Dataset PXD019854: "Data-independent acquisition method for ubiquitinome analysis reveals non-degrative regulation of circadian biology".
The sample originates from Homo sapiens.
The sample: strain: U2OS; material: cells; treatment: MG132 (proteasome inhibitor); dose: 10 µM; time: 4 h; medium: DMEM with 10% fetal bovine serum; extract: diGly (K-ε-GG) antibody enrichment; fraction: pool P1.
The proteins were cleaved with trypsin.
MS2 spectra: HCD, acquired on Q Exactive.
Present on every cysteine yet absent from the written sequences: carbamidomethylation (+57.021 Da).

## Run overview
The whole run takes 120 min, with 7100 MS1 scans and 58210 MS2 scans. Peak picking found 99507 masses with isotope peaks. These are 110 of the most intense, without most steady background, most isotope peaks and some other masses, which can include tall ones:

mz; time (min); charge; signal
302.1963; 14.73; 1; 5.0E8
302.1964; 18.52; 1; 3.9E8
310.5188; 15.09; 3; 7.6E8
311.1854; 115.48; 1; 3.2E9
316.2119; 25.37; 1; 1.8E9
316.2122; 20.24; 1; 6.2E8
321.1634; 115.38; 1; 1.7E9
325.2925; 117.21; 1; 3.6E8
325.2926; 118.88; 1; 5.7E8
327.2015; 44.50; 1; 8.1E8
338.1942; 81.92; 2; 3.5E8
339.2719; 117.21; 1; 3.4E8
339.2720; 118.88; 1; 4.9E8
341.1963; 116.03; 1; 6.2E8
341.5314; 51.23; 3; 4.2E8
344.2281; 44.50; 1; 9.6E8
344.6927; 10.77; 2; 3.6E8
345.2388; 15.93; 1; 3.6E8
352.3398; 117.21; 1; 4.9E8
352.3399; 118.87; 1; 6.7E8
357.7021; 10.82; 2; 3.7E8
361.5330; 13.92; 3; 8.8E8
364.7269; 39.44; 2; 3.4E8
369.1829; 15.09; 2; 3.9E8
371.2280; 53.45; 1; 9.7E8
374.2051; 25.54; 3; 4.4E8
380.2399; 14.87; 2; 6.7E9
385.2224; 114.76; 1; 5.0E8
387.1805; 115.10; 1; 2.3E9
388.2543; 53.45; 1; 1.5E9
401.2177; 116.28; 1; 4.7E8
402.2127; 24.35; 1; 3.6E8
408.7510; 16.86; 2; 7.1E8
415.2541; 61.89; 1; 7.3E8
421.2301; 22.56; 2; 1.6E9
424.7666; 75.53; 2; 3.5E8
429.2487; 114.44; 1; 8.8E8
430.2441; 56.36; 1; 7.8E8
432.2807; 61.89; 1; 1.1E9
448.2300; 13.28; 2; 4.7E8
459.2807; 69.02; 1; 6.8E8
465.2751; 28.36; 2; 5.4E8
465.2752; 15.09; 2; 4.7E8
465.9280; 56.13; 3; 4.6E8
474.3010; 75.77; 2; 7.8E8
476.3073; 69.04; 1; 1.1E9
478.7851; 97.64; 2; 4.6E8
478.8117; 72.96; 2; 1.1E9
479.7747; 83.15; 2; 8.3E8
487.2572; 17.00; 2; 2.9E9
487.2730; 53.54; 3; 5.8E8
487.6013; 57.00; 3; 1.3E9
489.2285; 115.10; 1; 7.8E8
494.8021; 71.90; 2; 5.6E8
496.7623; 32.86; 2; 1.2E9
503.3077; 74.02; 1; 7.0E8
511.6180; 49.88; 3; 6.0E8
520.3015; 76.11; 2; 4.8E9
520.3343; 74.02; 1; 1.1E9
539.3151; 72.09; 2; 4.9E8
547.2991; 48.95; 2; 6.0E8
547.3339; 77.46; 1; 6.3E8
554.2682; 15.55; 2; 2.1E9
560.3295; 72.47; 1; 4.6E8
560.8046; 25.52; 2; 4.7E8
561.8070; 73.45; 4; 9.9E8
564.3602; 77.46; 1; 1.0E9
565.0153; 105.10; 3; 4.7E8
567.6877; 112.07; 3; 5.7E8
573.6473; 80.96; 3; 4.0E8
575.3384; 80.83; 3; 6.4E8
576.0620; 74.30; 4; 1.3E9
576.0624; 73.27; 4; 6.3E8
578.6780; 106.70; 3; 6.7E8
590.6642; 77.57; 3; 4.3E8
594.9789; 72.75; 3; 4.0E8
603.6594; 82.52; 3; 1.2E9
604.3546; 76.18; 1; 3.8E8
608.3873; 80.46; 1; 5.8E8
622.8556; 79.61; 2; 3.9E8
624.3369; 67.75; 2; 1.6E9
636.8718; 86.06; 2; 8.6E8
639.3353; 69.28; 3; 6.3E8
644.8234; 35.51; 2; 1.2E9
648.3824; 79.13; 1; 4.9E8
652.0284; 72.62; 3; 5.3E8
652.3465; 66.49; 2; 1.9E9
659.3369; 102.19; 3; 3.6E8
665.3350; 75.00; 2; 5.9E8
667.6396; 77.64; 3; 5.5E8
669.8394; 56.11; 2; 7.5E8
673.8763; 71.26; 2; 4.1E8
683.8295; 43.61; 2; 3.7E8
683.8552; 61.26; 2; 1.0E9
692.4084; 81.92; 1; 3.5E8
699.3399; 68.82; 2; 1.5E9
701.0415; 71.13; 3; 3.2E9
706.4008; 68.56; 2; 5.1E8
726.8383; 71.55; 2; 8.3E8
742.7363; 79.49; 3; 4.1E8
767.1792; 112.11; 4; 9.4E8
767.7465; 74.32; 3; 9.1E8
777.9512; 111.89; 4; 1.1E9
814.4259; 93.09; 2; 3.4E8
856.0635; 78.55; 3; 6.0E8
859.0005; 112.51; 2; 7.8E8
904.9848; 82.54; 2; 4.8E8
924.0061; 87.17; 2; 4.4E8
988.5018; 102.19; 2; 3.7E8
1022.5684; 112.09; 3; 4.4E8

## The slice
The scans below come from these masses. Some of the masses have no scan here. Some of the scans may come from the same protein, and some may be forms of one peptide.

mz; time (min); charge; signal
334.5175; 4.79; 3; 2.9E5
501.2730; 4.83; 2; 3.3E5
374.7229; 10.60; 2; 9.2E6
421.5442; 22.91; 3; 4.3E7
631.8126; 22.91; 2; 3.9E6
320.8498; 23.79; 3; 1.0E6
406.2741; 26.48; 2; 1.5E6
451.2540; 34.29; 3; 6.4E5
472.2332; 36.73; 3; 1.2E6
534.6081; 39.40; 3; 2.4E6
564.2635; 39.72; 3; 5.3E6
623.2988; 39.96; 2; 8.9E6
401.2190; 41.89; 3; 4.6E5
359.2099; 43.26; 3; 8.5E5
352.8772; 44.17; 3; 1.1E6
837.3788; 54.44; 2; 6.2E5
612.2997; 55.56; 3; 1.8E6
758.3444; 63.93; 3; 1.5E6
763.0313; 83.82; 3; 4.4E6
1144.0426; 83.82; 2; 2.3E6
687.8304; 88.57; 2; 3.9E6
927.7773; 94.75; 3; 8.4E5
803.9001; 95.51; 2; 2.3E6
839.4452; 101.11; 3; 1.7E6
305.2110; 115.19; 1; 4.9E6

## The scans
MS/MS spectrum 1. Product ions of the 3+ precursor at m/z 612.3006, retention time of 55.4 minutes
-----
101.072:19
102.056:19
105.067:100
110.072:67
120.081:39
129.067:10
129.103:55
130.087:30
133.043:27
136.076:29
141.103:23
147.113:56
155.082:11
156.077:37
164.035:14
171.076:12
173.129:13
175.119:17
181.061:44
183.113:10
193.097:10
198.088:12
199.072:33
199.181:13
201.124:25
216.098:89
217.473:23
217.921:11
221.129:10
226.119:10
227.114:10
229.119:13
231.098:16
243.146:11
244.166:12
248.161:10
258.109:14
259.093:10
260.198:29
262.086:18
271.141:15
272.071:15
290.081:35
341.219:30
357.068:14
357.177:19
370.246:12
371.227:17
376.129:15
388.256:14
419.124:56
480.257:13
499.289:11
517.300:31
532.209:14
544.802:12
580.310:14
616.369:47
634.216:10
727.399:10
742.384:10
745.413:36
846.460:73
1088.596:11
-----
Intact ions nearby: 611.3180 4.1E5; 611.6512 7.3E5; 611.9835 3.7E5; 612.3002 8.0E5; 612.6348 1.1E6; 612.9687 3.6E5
Ion assignments: 147.113 -> y1, 260.198 -> y2, 388.256 -> y3, 517.300 -> y4, 616.369 -> y5, 745.413 -> y6, 846.460 -> y7, 1088.596 -> y8, 544.802 -> y8^2+, 216.098 -> b2, 376.129 -> b3, 634.216 -> b5, 129.103 -> y1-18, 130.087 -> y1-17, 370.246 -> y3-18, 371.227 -> y3-17, 499.289 -> y4-18, 727.399 -> y6-18, 198.088 -> b2-18, 199.072 -> b2-17, 357.177 -> internal VEQ, 419.124 -> internal CEE, 532.209 -> internal CEEL, 101.072 -> Imm-Q, 102.056 -> Imm-E, 133.043 -> Imm-C(cam)
Candidates: {"SQCEELK(gg)TEVEQLK": "confident, 99%"}

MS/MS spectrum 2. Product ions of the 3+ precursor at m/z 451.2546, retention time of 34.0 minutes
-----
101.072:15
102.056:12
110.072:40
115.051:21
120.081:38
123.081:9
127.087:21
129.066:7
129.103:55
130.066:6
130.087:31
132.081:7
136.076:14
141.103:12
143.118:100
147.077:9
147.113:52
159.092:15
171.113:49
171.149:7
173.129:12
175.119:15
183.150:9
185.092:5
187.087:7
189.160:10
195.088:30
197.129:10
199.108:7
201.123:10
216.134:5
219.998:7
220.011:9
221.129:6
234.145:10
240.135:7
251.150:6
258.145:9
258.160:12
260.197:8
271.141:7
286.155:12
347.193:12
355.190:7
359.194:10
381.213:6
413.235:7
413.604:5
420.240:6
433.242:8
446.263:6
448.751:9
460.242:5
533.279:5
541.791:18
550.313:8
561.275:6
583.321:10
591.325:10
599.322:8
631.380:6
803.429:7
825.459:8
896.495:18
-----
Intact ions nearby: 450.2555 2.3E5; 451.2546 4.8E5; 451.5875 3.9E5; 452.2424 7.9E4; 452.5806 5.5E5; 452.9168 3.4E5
Ion assignments: 147.113 -> y1, 347.193 -> y3, 446.263 -> y4, 583.321 -> y5, 825.459 -> y6, 413.235 -> y6^2+, 896.495 -> y7, 448.751 -> y7^2+, 541.791 -> y8^2+, 591.325 -> y9^2+, 171.113 -> b2, 129.103 -> y1-18, 130.087 -> y1-17, 258.145 -> y2-18, 533.279 -> y8-17^2+, 143.118 -> a2, 258.160 -> internal VW-28, 286.155 -> internal VW, 550.313 -> internal AK(gg)HV, 102.056 -> Imm-E, 110.072 -> Imm-H, 159.092 -> Imm-W
Candidates: {"AVVWAK(gg)HVAEK": "confident, 99%"}

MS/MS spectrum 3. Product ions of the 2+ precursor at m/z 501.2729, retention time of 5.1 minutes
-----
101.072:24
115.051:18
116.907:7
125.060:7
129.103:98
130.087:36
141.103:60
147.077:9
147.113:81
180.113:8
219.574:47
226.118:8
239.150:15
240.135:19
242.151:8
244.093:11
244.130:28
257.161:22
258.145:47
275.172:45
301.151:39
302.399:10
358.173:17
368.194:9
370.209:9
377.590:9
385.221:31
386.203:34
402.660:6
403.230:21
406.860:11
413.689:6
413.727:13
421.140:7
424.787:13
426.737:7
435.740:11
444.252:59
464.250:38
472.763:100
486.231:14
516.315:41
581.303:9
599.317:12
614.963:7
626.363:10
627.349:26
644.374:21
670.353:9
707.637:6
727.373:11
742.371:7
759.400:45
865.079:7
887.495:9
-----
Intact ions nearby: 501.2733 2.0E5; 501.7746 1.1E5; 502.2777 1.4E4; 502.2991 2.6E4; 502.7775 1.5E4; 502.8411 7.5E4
Ion assignments: 147.113 -> y1, 275.172 -> y2, 403.230 -> y3, 516.315 -> y4, 644.374 -> y5, 759.400 -> y6, 358.173 -> b2, 486.231 -> b3, 599.317 -> b4, 727.373 -> b5, 129.103 -> y1-18, 130.087 -> y1-17, 257.161 -> y2-18, 258.145 -> y2-17, 385.221 -> y3-18, 386.203 -> y3-17, 627.349 -> y5-17, 742.371 -> y6-17, 581.303 -> b4-18, 370.209 -> internal QLQ, 101.072 -> Imm-Q
Candidates: {"K(gg)DQLQQK": "confident, 99%"}

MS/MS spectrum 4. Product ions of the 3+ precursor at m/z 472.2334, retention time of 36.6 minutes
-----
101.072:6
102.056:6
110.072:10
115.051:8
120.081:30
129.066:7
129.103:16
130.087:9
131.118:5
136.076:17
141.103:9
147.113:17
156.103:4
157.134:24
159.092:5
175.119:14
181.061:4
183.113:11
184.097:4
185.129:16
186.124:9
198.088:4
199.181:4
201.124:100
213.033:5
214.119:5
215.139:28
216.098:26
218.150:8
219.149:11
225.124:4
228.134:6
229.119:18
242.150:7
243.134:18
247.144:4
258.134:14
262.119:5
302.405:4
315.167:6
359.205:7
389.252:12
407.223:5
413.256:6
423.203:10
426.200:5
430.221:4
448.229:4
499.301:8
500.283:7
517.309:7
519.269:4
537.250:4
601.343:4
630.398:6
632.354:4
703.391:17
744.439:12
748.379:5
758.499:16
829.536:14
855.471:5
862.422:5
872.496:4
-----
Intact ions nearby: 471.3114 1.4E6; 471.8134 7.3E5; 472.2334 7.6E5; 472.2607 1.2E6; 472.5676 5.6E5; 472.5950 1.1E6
Ion assignments: 175.119 -> y1, 423.203 -> y3, 537.250 -> y7^2+, 243.134 -> b2, 359.205 -> y3-64, 601.343 -> y4-64, 748.379 -> y5-64, 862.422 -> y6-64, 225.124 -> b2-18, 215.139 -> a2, 102.056 -> Imm-E, 120.081 -> Imm-F
Candidates: {"LEVFNM(ox)K(gg)TM(ox)R": "probable, 90%"}

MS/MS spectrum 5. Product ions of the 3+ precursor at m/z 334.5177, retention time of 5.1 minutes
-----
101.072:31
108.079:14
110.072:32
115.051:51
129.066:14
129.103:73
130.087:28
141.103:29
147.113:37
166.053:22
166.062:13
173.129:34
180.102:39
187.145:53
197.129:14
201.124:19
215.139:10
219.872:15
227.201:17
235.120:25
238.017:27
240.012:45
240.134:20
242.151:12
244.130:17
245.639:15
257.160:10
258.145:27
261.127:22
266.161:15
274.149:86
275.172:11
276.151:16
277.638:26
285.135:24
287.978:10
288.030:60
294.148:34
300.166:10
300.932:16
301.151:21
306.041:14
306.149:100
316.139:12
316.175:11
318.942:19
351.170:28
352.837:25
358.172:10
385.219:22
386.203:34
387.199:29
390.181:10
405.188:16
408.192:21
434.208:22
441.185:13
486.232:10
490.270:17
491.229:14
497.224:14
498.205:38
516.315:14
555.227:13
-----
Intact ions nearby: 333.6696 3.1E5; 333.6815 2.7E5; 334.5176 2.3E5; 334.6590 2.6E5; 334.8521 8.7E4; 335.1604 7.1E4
The same neutral mass as scan 3, in a different charge state and at about the same time. Shared peaks include scan 3's b2, b3, y1, y2 and y4.
Ion assignments: 147.113 -> y1, 275.172 -> y2, 516.315 -> y4, 358.172 -> b2, 486.232 -> b3, 129.103 -> y1-18, 130.087 -> y1-17, 257.160 -> y2-18, 258.145 -> y2-17, 385.219 -> y3-18, 386.203 -> y3-17, 101.072 -> Imm-Q
Candidates: {"K(gg)DQLQQK": "probable, 90%"}

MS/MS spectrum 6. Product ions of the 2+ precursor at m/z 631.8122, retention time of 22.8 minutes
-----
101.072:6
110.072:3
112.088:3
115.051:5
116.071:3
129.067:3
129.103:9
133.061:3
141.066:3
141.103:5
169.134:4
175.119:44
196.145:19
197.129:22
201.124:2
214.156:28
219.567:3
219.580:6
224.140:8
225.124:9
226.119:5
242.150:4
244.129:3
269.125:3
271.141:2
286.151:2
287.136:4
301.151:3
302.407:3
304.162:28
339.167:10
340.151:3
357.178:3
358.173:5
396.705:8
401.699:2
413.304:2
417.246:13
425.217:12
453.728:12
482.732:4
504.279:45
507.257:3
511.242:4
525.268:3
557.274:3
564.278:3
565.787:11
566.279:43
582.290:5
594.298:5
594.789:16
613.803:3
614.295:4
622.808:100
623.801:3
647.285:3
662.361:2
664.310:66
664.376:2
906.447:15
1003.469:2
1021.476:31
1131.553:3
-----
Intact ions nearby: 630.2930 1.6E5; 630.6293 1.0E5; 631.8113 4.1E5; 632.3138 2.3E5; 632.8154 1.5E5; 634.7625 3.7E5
Ion assignments: 175.119 -> y1, 304.162 -> y2, 417.246 -> y3, 504.279 -> y4, 664.310 -> y5, 906.447 -> y6, 453.728 -> y6^2+, 1021.476 -> y7, 511.242 -> y7^2+, 242.150 -> b2, 357.178 -> b3, 286.151 -> y2-18, 287.136 -> y2-17, 244.129 -> y4-17^2+, 647.285 -> y5-17, 1003.469 -> y7-18, 224.140 -> b2-18, 225.124 -> b2-17, 339.167 -> b3-18, 340.151 -> b3-17, 582.290 -> b4-17, 101.072 -> a1, 214.156 -> a2, 622.808 -> parent-18^2+, 201.124 -> internal SI, 358.173 -> internal DK(gg), 112.088 -> Imm-R-17
Candidates: {"QLDK(gg)CSIER": "confident, 99%"}

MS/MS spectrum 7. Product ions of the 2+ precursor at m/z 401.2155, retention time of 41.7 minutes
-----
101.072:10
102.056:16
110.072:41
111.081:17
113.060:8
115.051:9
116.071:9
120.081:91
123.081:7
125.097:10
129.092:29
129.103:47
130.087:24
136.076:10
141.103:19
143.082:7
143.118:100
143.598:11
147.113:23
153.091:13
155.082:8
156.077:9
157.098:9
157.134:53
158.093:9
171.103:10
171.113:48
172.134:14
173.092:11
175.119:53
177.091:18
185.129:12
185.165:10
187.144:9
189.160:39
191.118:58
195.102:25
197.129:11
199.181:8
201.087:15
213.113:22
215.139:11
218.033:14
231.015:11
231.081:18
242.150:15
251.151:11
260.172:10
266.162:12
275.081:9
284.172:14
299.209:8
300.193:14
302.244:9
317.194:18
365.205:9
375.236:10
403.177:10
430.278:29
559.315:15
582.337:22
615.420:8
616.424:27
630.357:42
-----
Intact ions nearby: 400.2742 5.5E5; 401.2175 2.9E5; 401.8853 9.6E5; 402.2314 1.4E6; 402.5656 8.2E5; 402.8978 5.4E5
Ion assignments: nothing assigned
Candidates: no reliable match

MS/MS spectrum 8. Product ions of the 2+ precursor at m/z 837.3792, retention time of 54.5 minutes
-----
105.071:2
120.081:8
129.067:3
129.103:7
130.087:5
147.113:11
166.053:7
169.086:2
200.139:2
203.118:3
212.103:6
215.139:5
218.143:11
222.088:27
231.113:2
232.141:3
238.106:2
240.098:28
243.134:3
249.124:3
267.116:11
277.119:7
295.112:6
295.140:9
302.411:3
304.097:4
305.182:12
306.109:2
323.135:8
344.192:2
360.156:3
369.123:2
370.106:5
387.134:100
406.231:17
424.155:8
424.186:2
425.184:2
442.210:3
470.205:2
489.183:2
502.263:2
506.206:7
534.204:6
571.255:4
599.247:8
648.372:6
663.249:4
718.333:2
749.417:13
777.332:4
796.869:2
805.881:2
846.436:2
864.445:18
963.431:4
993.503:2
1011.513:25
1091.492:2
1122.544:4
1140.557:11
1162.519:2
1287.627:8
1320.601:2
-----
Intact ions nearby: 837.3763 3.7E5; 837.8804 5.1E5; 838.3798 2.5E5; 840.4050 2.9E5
Ion assignments: 147.113 -> y1, 305.182 -> y3, 406.231 -> y4, 648.372 -> y5, 749.417 -> y6, 864.445 -> y7, 1011.513 -> y8, 1140.557 -> y9, 1287.627 -> y10, 240.098 -> b2, 387.134 -> b3, 534.204 -> b4, 663.249 -> b5, 129.103 -> y1-18, 130.087 -> y1-17, 200.139 -> y2-18, 846.436 -> y7-18, 993.503 -> y8-18, 1122.544 -> y9-18, 222.088 -> b2-18, 323.135 -> b3-64, 369.123 -> b3-18, 370.106 -> b3-17, 470.205 -> b4-64, 599.247 -> b5-64, 212.103 -> a2, 506.206 -> a4, 249.124 -> internal FE-28, 267.116 -> internal M(ox)F-28, 277.119 -> internal FE, 295.112 -> internal M(ox)F, 344.192 -> internal TK(gg), 424.155 -> internal M(ox)FE, 424.186 -> internal FEF, 502.263 -> internal K(gg)TSA, 120.081 -> Imm-F
Candidates: {"(pyro)-QQM(ox)FEFDTK(gg)TSAK": "confident, 99%"}

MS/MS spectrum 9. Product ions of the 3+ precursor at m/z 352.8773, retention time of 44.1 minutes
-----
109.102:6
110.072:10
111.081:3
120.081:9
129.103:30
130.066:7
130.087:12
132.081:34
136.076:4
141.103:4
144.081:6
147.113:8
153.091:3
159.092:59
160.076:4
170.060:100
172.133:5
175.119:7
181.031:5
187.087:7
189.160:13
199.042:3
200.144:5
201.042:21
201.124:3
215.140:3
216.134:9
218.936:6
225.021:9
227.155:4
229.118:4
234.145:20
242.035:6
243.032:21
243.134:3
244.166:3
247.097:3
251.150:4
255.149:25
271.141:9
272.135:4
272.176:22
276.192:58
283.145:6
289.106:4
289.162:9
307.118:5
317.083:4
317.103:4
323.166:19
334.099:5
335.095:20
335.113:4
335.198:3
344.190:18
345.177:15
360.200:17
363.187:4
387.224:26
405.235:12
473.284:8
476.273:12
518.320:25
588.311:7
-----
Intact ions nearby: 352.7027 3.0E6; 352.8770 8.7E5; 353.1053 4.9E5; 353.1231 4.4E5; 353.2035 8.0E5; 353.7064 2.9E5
Ion assignments: 175.119 -> y1, 289.162 -> y2, 360.200 -> y3, 473.284 -> y4, 588.311 -> y5, 272.135 -> y2-17
Candidates: {"LK(gg)IDLANR": "probable, 90%"}

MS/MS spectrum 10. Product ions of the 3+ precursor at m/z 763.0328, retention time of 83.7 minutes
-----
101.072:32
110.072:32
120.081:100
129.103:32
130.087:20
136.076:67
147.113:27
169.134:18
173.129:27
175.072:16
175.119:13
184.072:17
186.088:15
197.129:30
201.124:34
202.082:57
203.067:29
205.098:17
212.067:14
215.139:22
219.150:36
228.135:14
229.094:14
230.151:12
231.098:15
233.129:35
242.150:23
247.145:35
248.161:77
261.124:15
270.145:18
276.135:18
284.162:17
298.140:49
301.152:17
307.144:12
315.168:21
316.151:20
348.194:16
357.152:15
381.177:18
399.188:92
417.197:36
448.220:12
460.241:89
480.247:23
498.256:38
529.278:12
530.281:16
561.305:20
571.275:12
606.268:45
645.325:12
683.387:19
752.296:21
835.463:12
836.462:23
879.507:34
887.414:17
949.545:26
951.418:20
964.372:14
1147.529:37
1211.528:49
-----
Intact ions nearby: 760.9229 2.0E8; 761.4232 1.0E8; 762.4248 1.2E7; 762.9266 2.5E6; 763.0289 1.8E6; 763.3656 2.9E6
Ion assignments: 147.113 -> y1, 248.161 -> y2, 460.241 -> y4, 951.418 -> y8, 1211.528 -> y10, 606.268 -> y10^2+, 203.067 -> b2, 316.151 -> b3, 417.197 -> b4, 129.103 -> y1-18, 130.087 -> y1-17, 230.151 -> y2-18, 571.275 -> y5-18, 887.414 -> y8-64, 1147.529 -> y10-64, 298.140 -> b3-18, 399.188 -> b4-18, 498.256 -> b5-18, 645.325 -> b6-18, 175.072 -> a2, 173.129 -> internal SI-28, 184.072 -> internal SN-18, 197.129 -> internal IT-18, 201.124 -> internal SI, 202.082 -> internal SN, 215.139 -> internal IT, 219.150 -> internal VF-28, 228.135 -> internal NL, 233.129 -> internal PY-28, 247.145 -> internal VF, 261.124 -> internal PY, 301.152 -> internal VSN, 315.168 -> internal SNL, 348.194 -> internal TVF, 448.220 -> internal FVSN, 752.296 -> internal PYSM(ox)QE, 101.072 -> Imm-Q, 120.081 -> Imm-F, 136.076 -> Imm-Y
Candidates: {"DSITVFVSNLPYSM(ox)QEPDTK": "probable, 90%"}

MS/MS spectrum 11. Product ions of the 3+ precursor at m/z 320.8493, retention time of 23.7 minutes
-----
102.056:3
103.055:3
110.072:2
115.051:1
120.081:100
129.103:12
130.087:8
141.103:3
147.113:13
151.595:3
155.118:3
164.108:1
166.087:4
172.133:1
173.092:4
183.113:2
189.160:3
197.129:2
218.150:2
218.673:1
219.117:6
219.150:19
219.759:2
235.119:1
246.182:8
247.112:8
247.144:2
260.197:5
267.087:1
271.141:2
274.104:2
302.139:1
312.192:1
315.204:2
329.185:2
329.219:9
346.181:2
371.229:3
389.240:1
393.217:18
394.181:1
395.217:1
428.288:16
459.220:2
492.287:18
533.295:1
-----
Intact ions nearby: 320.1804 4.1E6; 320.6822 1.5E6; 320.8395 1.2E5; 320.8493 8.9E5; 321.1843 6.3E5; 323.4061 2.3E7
Ion assignments: nothing assigned
Candidates: unassigned

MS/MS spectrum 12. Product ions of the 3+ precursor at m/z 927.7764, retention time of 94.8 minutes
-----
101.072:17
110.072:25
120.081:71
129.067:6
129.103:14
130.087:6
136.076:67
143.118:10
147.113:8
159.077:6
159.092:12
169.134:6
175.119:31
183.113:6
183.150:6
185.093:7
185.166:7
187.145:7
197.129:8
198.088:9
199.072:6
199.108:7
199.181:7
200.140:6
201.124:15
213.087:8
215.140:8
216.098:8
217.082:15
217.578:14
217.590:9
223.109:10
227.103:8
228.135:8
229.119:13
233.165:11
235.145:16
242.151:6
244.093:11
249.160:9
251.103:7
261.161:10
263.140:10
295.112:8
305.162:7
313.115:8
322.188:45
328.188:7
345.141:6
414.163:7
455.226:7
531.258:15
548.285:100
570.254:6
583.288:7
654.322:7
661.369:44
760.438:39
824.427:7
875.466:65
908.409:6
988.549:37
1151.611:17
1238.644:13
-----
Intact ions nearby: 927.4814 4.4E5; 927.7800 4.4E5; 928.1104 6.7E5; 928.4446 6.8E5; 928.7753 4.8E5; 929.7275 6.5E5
Ion assignments: 175.119 -> y1, 322.188 -> y2, 548.285 -> y4, 661.369 -> y5, 760.438 -> y6, 875.466 -> y7, 988.549 -> y8, 1151.611 -> y9, 1238.644 -> y10, 305.162 -> y2-17, 531.258 -> y4-17, 213.087 -> b2-18, 455.226 -> b3-18, 570.254 -> b4-18, 187.145 -> internal LT-28, 197.129 -> internal LT-18, 198.088 -> internal QS-18, 199.072 -> internal TD-18, 199.108 -> internal PE-28, 201.124 -> internal ID-28, 215.140 -> internal LT, 216.098 -> internal QS, 217.082 -> internal TD, 223.109 -> internal SY-28, 227.103 -> internal PE, 229.119 -> internal ID, 233.165 -> internal FL-28, 244.093 -> internal DQ, 251.103 -> internal SY, 261.161 -> internal FL, 295.112 -> internal FM(ox), 328.188 -> internal IDV, 345.141 -> internal TDQ, 101.072 -> Imm-Q, 120.081 -> Imm-F, 136.076 -> Imm-Y
Candidates: {"ETK(gg)DGFM(ox)FLTDQSYIDVLPEFR": "probable, 90%"}

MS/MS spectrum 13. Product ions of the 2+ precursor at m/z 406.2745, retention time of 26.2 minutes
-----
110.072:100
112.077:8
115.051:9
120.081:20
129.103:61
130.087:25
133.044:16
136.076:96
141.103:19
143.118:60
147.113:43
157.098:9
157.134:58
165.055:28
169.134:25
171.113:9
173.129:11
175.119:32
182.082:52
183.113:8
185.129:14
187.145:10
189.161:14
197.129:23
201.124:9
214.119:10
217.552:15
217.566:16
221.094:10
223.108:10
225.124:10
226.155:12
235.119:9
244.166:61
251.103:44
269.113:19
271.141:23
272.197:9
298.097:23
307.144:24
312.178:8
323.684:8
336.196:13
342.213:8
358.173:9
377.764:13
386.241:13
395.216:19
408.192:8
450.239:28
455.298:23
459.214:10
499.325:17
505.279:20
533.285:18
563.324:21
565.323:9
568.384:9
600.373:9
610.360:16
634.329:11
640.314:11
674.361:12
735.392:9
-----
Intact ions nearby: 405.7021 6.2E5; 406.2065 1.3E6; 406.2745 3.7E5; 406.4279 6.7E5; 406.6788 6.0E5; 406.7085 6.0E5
Ion assignments: 147.113 -> y1, 244.166 -> y2, 226.155 -> b2, 455.298 -> b4, 568.384 -> b5, 129.103 -> y1-18, 130.087 -> y1-17
Candidates: {"PKTKIPK": "unlikely, 30%", "NKIVIPK": "unlikely, 30%", "something unlisted": "possible, 40%"}
Another sequence also explains some of the peaks.

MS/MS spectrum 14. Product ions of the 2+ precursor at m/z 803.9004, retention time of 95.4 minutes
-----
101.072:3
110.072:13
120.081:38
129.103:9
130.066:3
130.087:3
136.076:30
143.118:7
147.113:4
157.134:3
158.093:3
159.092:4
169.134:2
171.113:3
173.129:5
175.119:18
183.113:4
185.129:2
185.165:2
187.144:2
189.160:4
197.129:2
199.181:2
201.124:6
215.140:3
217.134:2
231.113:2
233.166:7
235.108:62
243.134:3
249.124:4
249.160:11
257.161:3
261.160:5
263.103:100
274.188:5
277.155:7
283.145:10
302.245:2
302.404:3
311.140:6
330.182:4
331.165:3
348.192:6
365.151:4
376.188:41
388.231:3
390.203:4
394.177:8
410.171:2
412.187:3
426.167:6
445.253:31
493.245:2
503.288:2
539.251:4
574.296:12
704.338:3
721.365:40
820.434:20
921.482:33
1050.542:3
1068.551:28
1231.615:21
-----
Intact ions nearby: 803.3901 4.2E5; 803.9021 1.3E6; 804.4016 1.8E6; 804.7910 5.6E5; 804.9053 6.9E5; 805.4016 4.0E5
Ion assignments: 175.119 -> y1, 274.188 -> y2, 388.231 -> y3, 445.253 -> y4, 574.296 -> y5, 721.365 -> y6, 820.434 -> y7, 921.482 -> y8, 1068.551 -> y9, 1231.615 -> y10, 263.103 -> b2, 376.188 -> b3, 539.251 -> b4, 158.093 -> y1-17, 257.161 -> y2-17, 704.338 -> y6-17, 1050.542 -> y9-18, 235.108 -> a2, 348.192 -> a3, 173.129 -> internal TV-28, 183.113 -> internal TV-18, 201.124 -> internal TV, 231.113 -> internal FT-18, 233.166 -> internal FI-28, 249.124 -> internal FT, 249.160 -> internal IY-28, 261.160 -> internal FI, 277.155 -> internal IY, 283.145 -> internal YF-28, 311.140 -> internal YF, 394.177 -> internal YFT-18, 412.187 -> internal YFT, 120.081 -> Imm-F, 136.076 -> Imm-Y
Candidates: {"DFIYFTVFEGNVR": "confident, 99%"}

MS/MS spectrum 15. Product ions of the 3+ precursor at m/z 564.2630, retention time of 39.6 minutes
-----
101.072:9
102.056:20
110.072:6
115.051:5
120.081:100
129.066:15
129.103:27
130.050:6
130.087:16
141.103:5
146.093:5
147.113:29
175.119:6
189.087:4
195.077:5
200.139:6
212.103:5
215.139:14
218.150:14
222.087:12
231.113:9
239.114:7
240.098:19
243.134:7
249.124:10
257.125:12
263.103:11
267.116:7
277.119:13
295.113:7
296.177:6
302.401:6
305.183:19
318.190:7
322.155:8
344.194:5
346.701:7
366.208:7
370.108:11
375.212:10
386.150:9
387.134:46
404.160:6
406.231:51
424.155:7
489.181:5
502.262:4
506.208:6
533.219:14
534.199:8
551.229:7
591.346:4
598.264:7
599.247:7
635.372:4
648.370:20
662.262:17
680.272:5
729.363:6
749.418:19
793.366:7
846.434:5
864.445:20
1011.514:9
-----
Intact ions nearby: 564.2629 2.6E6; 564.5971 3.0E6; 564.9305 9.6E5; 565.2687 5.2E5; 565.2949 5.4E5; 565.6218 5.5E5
Against scan 8, the neutral mass is about 17.02 Da heavier. The peaks in common include that scan's y1, y3, y4, y5, y6, y7 and y8. Shifted by that mass: that scan's b2 to 257.125, b3 to 404.160, b4 to 551.229, b5 to 680.272.
Ion assignments: 147.113 -> y1, 218.150 -> y2, 305.183 -> y3, 406.231 -> y4, 648.370 -> y5, 749.418 -> y6, 375.212 -> y6^2+, 864.445 -> y7, 1011.514 -> y8, 257.125 -> b2, 404.160 -> b3, 551.229 -> b4, 680.272 -> b5, 129.103 -> y1-18, 130.087 -> y1-17, 200.139 -> y2-18, 366.208 -> y6-18^2+, 846.434 -> y7-18, 239.114 -> b2-18, 240.098 -> b2-17, 386.150 -> b3-18, 387.134 -> b3-17, 533.219 -> b4-18, 534.199 -> b4-17, 662.262 -> b5-18, 101.072 -> a1, 189.087 -> internal TS, 249.124 -> internal FE-28, 263.103 -> internal FD, 267.116 -> internal M(ox)F-28, 277.119 -> internal FE, 295.113 -> internal M(ox)F, 344.194 -> internal TK(gg), 424.155 -> internal M(ox)FE, 502.262 -> internal K(gg)TSA, 102.056 -> Imm-E, 120.081 -> Imm-F
Candidates: {"QQM(ox)FEFDTK(gg)TSAK": "confident, 99%"}

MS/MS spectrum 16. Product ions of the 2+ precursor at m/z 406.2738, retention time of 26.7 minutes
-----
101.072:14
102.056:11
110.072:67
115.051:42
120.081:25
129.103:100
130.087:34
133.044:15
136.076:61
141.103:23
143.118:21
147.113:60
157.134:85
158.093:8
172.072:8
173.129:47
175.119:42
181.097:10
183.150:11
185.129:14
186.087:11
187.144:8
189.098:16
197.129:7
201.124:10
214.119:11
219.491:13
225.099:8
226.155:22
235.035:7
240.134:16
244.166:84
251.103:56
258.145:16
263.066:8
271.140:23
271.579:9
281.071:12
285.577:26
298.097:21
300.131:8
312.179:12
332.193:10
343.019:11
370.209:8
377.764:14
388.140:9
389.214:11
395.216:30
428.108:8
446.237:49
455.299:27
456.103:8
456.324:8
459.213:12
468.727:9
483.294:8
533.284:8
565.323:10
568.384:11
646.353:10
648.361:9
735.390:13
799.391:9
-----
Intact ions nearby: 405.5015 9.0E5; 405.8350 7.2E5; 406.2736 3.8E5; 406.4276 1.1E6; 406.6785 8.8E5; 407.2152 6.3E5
Ion assignments: 147.113 -> y1, 244.166 -> y2, 456.324 -> y4, 455.299 -> b4, 568.384 -> b5, 129.103 -> y1-18, 130.087 -> y1-17, 226.155 -> y2-18
Candidates: {"NKIVIPK": "likely, 75%", "PKTKIPK": "unlikely, 20%"}
Another sequence also explains some of the peaks.

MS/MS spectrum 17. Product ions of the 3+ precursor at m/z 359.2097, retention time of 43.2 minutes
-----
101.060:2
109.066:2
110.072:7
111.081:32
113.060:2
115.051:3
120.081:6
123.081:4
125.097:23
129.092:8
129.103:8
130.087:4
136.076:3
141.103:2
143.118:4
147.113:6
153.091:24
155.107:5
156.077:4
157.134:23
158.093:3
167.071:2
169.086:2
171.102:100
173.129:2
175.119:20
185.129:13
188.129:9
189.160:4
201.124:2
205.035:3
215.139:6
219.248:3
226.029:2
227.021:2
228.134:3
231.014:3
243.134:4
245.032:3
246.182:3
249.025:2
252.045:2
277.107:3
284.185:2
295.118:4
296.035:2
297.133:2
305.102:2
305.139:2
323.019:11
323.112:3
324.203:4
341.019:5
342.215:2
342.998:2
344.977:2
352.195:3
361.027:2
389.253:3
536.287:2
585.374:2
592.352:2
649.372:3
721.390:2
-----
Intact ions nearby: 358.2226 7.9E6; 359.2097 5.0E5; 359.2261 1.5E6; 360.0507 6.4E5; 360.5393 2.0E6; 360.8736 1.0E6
Ion assignments: 147.113 -> y1, 389.253 -> y2, 536.287 -> y3, 649.372 -> y4, 185.129 -> b2, 129.103 -> y1-18, 130.087 -> y1-17, 585.374 -> y4-64, 157.134 -> a2
Candidates: {"LALELM(ox)K(gg)K": "possible, 55%", "something unlisted": "possible, 45%"}

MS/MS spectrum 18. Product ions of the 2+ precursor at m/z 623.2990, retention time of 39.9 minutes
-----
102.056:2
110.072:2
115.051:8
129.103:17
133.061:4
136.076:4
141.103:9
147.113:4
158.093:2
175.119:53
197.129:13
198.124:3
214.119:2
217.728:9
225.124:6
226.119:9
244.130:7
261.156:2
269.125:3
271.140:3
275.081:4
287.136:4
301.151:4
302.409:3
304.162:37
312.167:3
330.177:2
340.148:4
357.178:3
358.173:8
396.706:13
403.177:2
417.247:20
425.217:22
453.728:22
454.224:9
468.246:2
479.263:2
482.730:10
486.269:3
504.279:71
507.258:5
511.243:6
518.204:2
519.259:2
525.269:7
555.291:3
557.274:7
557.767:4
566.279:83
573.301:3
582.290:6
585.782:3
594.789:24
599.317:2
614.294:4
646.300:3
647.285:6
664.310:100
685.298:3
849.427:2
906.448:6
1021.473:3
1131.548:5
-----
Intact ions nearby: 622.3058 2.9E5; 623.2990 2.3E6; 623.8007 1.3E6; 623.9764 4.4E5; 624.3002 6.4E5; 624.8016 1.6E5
Against scan 6, the neutral mass is about 17.03 Da lighter. The peaks in common include that scan's y2, y3, y4, y5, y6, y6^2+, y7 and y7^2+. Moved by the same mass: scan 6's b2 to 225.124, b3 to 340.148.
Ion assignments: 175.119 -> y1, 304.162 -> y2, 417.247 -> y3, 504.279 -> y4, 664.310 -> y5, 906.448 -> y6, 453.728 -> y6^2+, 1021.473 -> y7, 511.243 -> y7^2+, 225.124 -> b2, 340.148 -> b3, 582.290 -> b4, 158.093 -> y1-17, 287.136 -> y2-17, 486.269 -> y4-18, 244.130 -> y4-17^2+, 646.300 -> y5-18, 647.285 -> y5-17, 197.129 -> a2, 614.294 -> parent-18^2+, 330.177 -> internal DK(gg)-28, 358.173 -> internal DK(gg), 403.177 -> internal K(gg)C, 518.204 -> internal DK(gg)C, 102.056 -> Imm-E
Candidates: {"(pyro)-QLDK(gg)CSIER": "confident, 99%"}

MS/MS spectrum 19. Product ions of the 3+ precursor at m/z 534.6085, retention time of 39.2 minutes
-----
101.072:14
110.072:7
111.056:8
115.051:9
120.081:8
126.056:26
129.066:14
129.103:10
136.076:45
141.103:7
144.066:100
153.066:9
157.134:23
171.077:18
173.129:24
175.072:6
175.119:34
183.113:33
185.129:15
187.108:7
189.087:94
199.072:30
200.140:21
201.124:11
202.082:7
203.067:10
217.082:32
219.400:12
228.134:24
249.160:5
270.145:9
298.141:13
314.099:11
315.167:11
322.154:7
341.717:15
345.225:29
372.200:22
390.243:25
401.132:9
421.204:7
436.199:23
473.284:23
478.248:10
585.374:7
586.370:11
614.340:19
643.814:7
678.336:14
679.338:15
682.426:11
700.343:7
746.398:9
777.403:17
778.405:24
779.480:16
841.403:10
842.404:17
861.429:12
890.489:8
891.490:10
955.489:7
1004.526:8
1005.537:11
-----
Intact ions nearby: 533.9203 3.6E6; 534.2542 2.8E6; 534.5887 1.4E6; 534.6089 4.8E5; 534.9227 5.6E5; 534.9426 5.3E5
Ion assignments: 175.119 -> y1, 345.225 -> y3, 473.284 -> y4, 586.370 -> y5, 746.398 -> y6, 861.429 -> y7, 185.129 -> b2, 700.343 -> y11-18^2+, 157.134 -> a2, 101.072 -> Imm-Q
Candidates: {"LAQEGK(gg)DCLQGLR": "probable, 90%"}

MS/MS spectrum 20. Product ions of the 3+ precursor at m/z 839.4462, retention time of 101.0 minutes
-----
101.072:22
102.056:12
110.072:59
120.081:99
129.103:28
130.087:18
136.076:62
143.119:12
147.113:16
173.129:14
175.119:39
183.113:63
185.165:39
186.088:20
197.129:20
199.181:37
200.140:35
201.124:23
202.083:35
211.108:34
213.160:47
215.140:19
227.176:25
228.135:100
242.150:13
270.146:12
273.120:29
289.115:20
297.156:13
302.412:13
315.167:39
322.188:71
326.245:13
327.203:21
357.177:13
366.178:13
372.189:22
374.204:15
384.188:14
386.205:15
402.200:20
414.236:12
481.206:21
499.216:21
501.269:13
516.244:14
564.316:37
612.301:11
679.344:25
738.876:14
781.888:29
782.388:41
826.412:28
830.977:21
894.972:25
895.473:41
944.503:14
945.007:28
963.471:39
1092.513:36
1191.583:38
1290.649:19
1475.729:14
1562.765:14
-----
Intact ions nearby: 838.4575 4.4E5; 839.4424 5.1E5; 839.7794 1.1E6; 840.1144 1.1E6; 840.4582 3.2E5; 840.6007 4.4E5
Ion assignments: 175.119 -> y1, 322.188 -> y2, 564.316 -> y4, 679.344 -> y5, 826.412 -> y6, 963.471 -> y7, 1092.513 -> y8, 1191.583 -> y9, 1290.649 -> y10, 1475.729 -> y12, 1562.765 -> y13, 781.888 -> y13^2+, 894.972 -> y15^2+, 944.503 -> y16^2+, 228.135 -> b2, 315.167 -> b3, 402.200 -> b4, 516.244 -> b5, 211.108 -> b2-17, 297.156 -> b3-18, 384.188 -> b4-18, 499.216 -> b5-17, 612.301 -> b6-17, 200.140 -> a2, 374.204 -> a4, 173.129 -> internal LS-28, 183.113 -> internal LS-18, 185.165 -> internal LV-28, 186.088 -> internal GQ, 199.181 -> internal IL-28, 201.124 -> internal LS, 202.083 -> internal NS, 213.160 -> internal LV, 227.176 -> internal IL, 273.120 -> internal SGQ, 289.115 -> internal NSS, 326.245 -> internal LVI, 327.203 -> internal NLV, 366.178 -> internal VEH, 372.189 -> internal SGQV, 386.205 -> internal LSGQ, 414.236 -> internal SNLV, 101.072 -> Imm-Q, 102.056 -> Imm-E, 110.072 -> Imm-H, 120.081 -> Imm-F, 782.388 -> y13^2+ iso1, 895.473 -> y15^2+ iso1, 945.007 -> y16^2+ iso1
Candidates: {"LNSSNLVILSGQVVEHFDLEFR": "confident, 99%"}

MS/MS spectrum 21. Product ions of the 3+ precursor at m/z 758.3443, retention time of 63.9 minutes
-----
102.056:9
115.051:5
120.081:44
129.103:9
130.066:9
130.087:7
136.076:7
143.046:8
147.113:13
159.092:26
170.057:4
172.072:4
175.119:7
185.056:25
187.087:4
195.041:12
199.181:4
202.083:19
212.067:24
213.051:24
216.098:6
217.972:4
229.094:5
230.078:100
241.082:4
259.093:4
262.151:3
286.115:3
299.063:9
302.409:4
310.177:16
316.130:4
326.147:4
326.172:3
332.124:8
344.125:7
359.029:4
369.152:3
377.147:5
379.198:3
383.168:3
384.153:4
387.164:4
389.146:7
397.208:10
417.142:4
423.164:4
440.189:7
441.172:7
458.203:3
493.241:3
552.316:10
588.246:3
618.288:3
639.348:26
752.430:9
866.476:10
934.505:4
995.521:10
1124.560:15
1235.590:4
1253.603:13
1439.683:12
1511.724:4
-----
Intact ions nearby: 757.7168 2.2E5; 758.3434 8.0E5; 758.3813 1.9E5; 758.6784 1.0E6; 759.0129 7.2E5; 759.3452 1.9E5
Ion assignments: 147.113 -> y1, 310.177 -> y2, 552.316 -> y3, 639.348 -> y4, 752.430 -> y5, 866.476 -> y6, 995.521 -> y7, 1124.560 -> y8, 1253.603 -> y9, 1439.683 -> y10, 230.078 -> b2, 377.147 -> b3, 129.103 -> y1-18, 130.087 -> y1-17, 1235.590 -> y9-18, 212.067 -> b2-18, 213.051 -> b2-17, 417.142 -> b4-17, 202.083 -> a2, 115.051 -> internal GG, 172.072 -> internal GN, 216.098 -> internal NT, 229.094 -> internal GGN, 241.082 -> internal EE-18, 259.093 -> internal EE, 286.115 -> internal GGGN, 316.130 -> internal WE, 493.241 -> internal SK(gg)Y, 102.056 -> Imm-E, 120.081 -> Imm-F, 136.076 -> Imm-Y, 159.092 -> Imm-W
Candidates: {"DNFGGGNTAWEEENLSK(gg)YK": "confident, 99%"}

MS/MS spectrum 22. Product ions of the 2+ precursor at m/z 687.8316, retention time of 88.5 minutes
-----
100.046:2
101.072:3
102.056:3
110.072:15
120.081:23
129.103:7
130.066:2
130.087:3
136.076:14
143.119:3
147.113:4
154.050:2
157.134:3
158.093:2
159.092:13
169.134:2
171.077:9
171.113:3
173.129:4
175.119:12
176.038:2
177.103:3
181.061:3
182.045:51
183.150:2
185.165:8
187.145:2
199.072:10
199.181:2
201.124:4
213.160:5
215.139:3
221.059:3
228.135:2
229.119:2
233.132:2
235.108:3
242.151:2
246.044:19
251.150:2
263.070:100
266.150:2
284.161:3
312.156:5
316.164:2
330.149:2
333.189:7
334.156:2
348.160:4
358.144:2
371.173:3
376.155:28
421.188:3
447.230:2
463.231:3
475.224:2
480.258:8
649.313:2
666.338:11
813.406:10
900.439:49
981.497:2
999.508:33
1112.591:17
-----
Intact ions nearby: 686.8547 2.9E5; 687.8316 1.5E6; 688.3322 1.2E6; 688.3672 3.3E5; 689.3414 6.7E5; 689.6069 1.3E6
Ion assignments: 175.119 -> y1, 333.189 -> y3, 480.258 -> y4, 666.338 -> y5, 813.406 -> y6, 900.439 -> y7, 999.508 -> y8, 1112.591 -> y9, 263.070 -> b2, 376.155 -> b3, 475.224 -> b4, 158.093 -> y1-17, 316.164 -> y3-17, 463.231 -> y4-17, 649.313 -> y5-17, 981.497 -> y8-18, 199.072 -> b2-64, 312.156 -> b3-64, 358.144 -> b3-18, 348.160 -> a3, 447.230 -> a4, 185.165 -> internal IV-28, 213.160 -> internal IV, 235.108 -> internal SF, 334.156 -> internal FW, 421.188 -> internal SFW, 120.081 -> Imm-F, 159.092 -> Imm-W
Candidates: {"DM(ox)IVSFWFGTR": "confident, 99%"}

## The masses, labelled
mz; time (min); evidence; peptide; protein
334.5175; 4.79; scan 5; K(gg)DQLQQK; WDR18
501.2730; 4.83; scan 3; K(gg)DQLQQK; WDR18
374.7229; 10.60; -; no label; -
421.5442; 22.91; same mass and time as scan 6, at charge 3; QLDK(gg)CSIER; MORC3
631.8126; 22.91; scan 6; QLDK(gg)CSIER; MORC3
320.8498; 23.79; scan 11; no label; -
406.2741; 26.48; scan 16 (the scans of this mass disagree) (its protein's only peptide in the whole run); NKIVIPK (uncertain); TPGS2, if the peptide is right (rests on one peptide)
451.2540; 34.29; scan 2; AVVWAK(gg)HVAEK; SEL1L3
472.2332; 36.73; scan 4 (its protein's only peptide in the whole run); LEVFNM(ox)K(gg)TM(ox)R; GORASP1 (rests on one peptide)
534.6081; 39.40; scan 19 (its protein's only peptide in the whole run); LAQEGK(gg)DCLQGLR; SBNO2 (rests on one peptide)
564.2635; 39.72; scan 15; QQM(ox)FEFDTK(gg)TSAK; UCHL5
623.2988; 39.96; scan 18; (pyro)-QLDK(gg)CSIER; MORC3
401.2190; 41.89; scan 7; no label; -
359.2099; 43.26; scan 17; LALELM(ox)K(gg)K (uncertain); SEL1L3, if the peptide is right
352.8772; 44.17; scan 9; LK(gg)IDLANR; MET
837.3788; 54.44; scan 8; (pyro)-QQM(ox)FEFDTK(gg)TSAK; UCHL5
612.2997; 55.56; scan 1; SQCEELK(gg)TEVEQLK; MORC3
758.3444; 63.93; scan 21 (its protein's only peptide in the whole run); DNFGGGNTAWEEENLSK(gg)YK; CRELD1 (rests on one peptide)
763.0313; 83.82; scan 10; DSITVFVSNLPYSM(ox)QEPDTK; SART3
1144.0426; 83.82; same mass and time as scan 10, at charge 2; DSITVFVSNLPYSM(ox)QEPDTK; SART3
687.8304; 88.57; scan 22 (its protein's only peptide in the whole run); DM(ox)IVSFWFGTR; DERL1 (rests on one peptide)
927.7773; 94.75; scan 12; ETK(gg)DGFM(ox)FLTDQSYIDVLPEFR; MET
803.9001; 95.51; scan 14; DFIYFTVFEGNVR; SEL1L3
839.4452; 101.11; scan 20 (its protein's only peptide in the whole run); LNSSNLVILSGQVVEHFDLEFR; FAM83D (rests on one peptide)
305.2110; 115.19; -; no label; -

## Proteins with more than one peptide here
- Scans 1, 6 and 18: 2 peptides of MORC family CW-type zinc finger protein 3 (MORC3, Q14149). These scans cover residues 822-830 and 849-862 of its 939 residues.
- Scans 2 and 14: 2 peptides of Protein sel-1 homolog 3 (SEL1L3, Q68CR1). These scans cover residues 82-94 and 860-870 of its 1132 residues. Scan 17 may belong here too.
- Scans 9 and 12: 2 peptides of Hepatocyte growth factor receptor (MET, P08581). These scans cover residues 221-242 and 724-731 of its 1390 residues.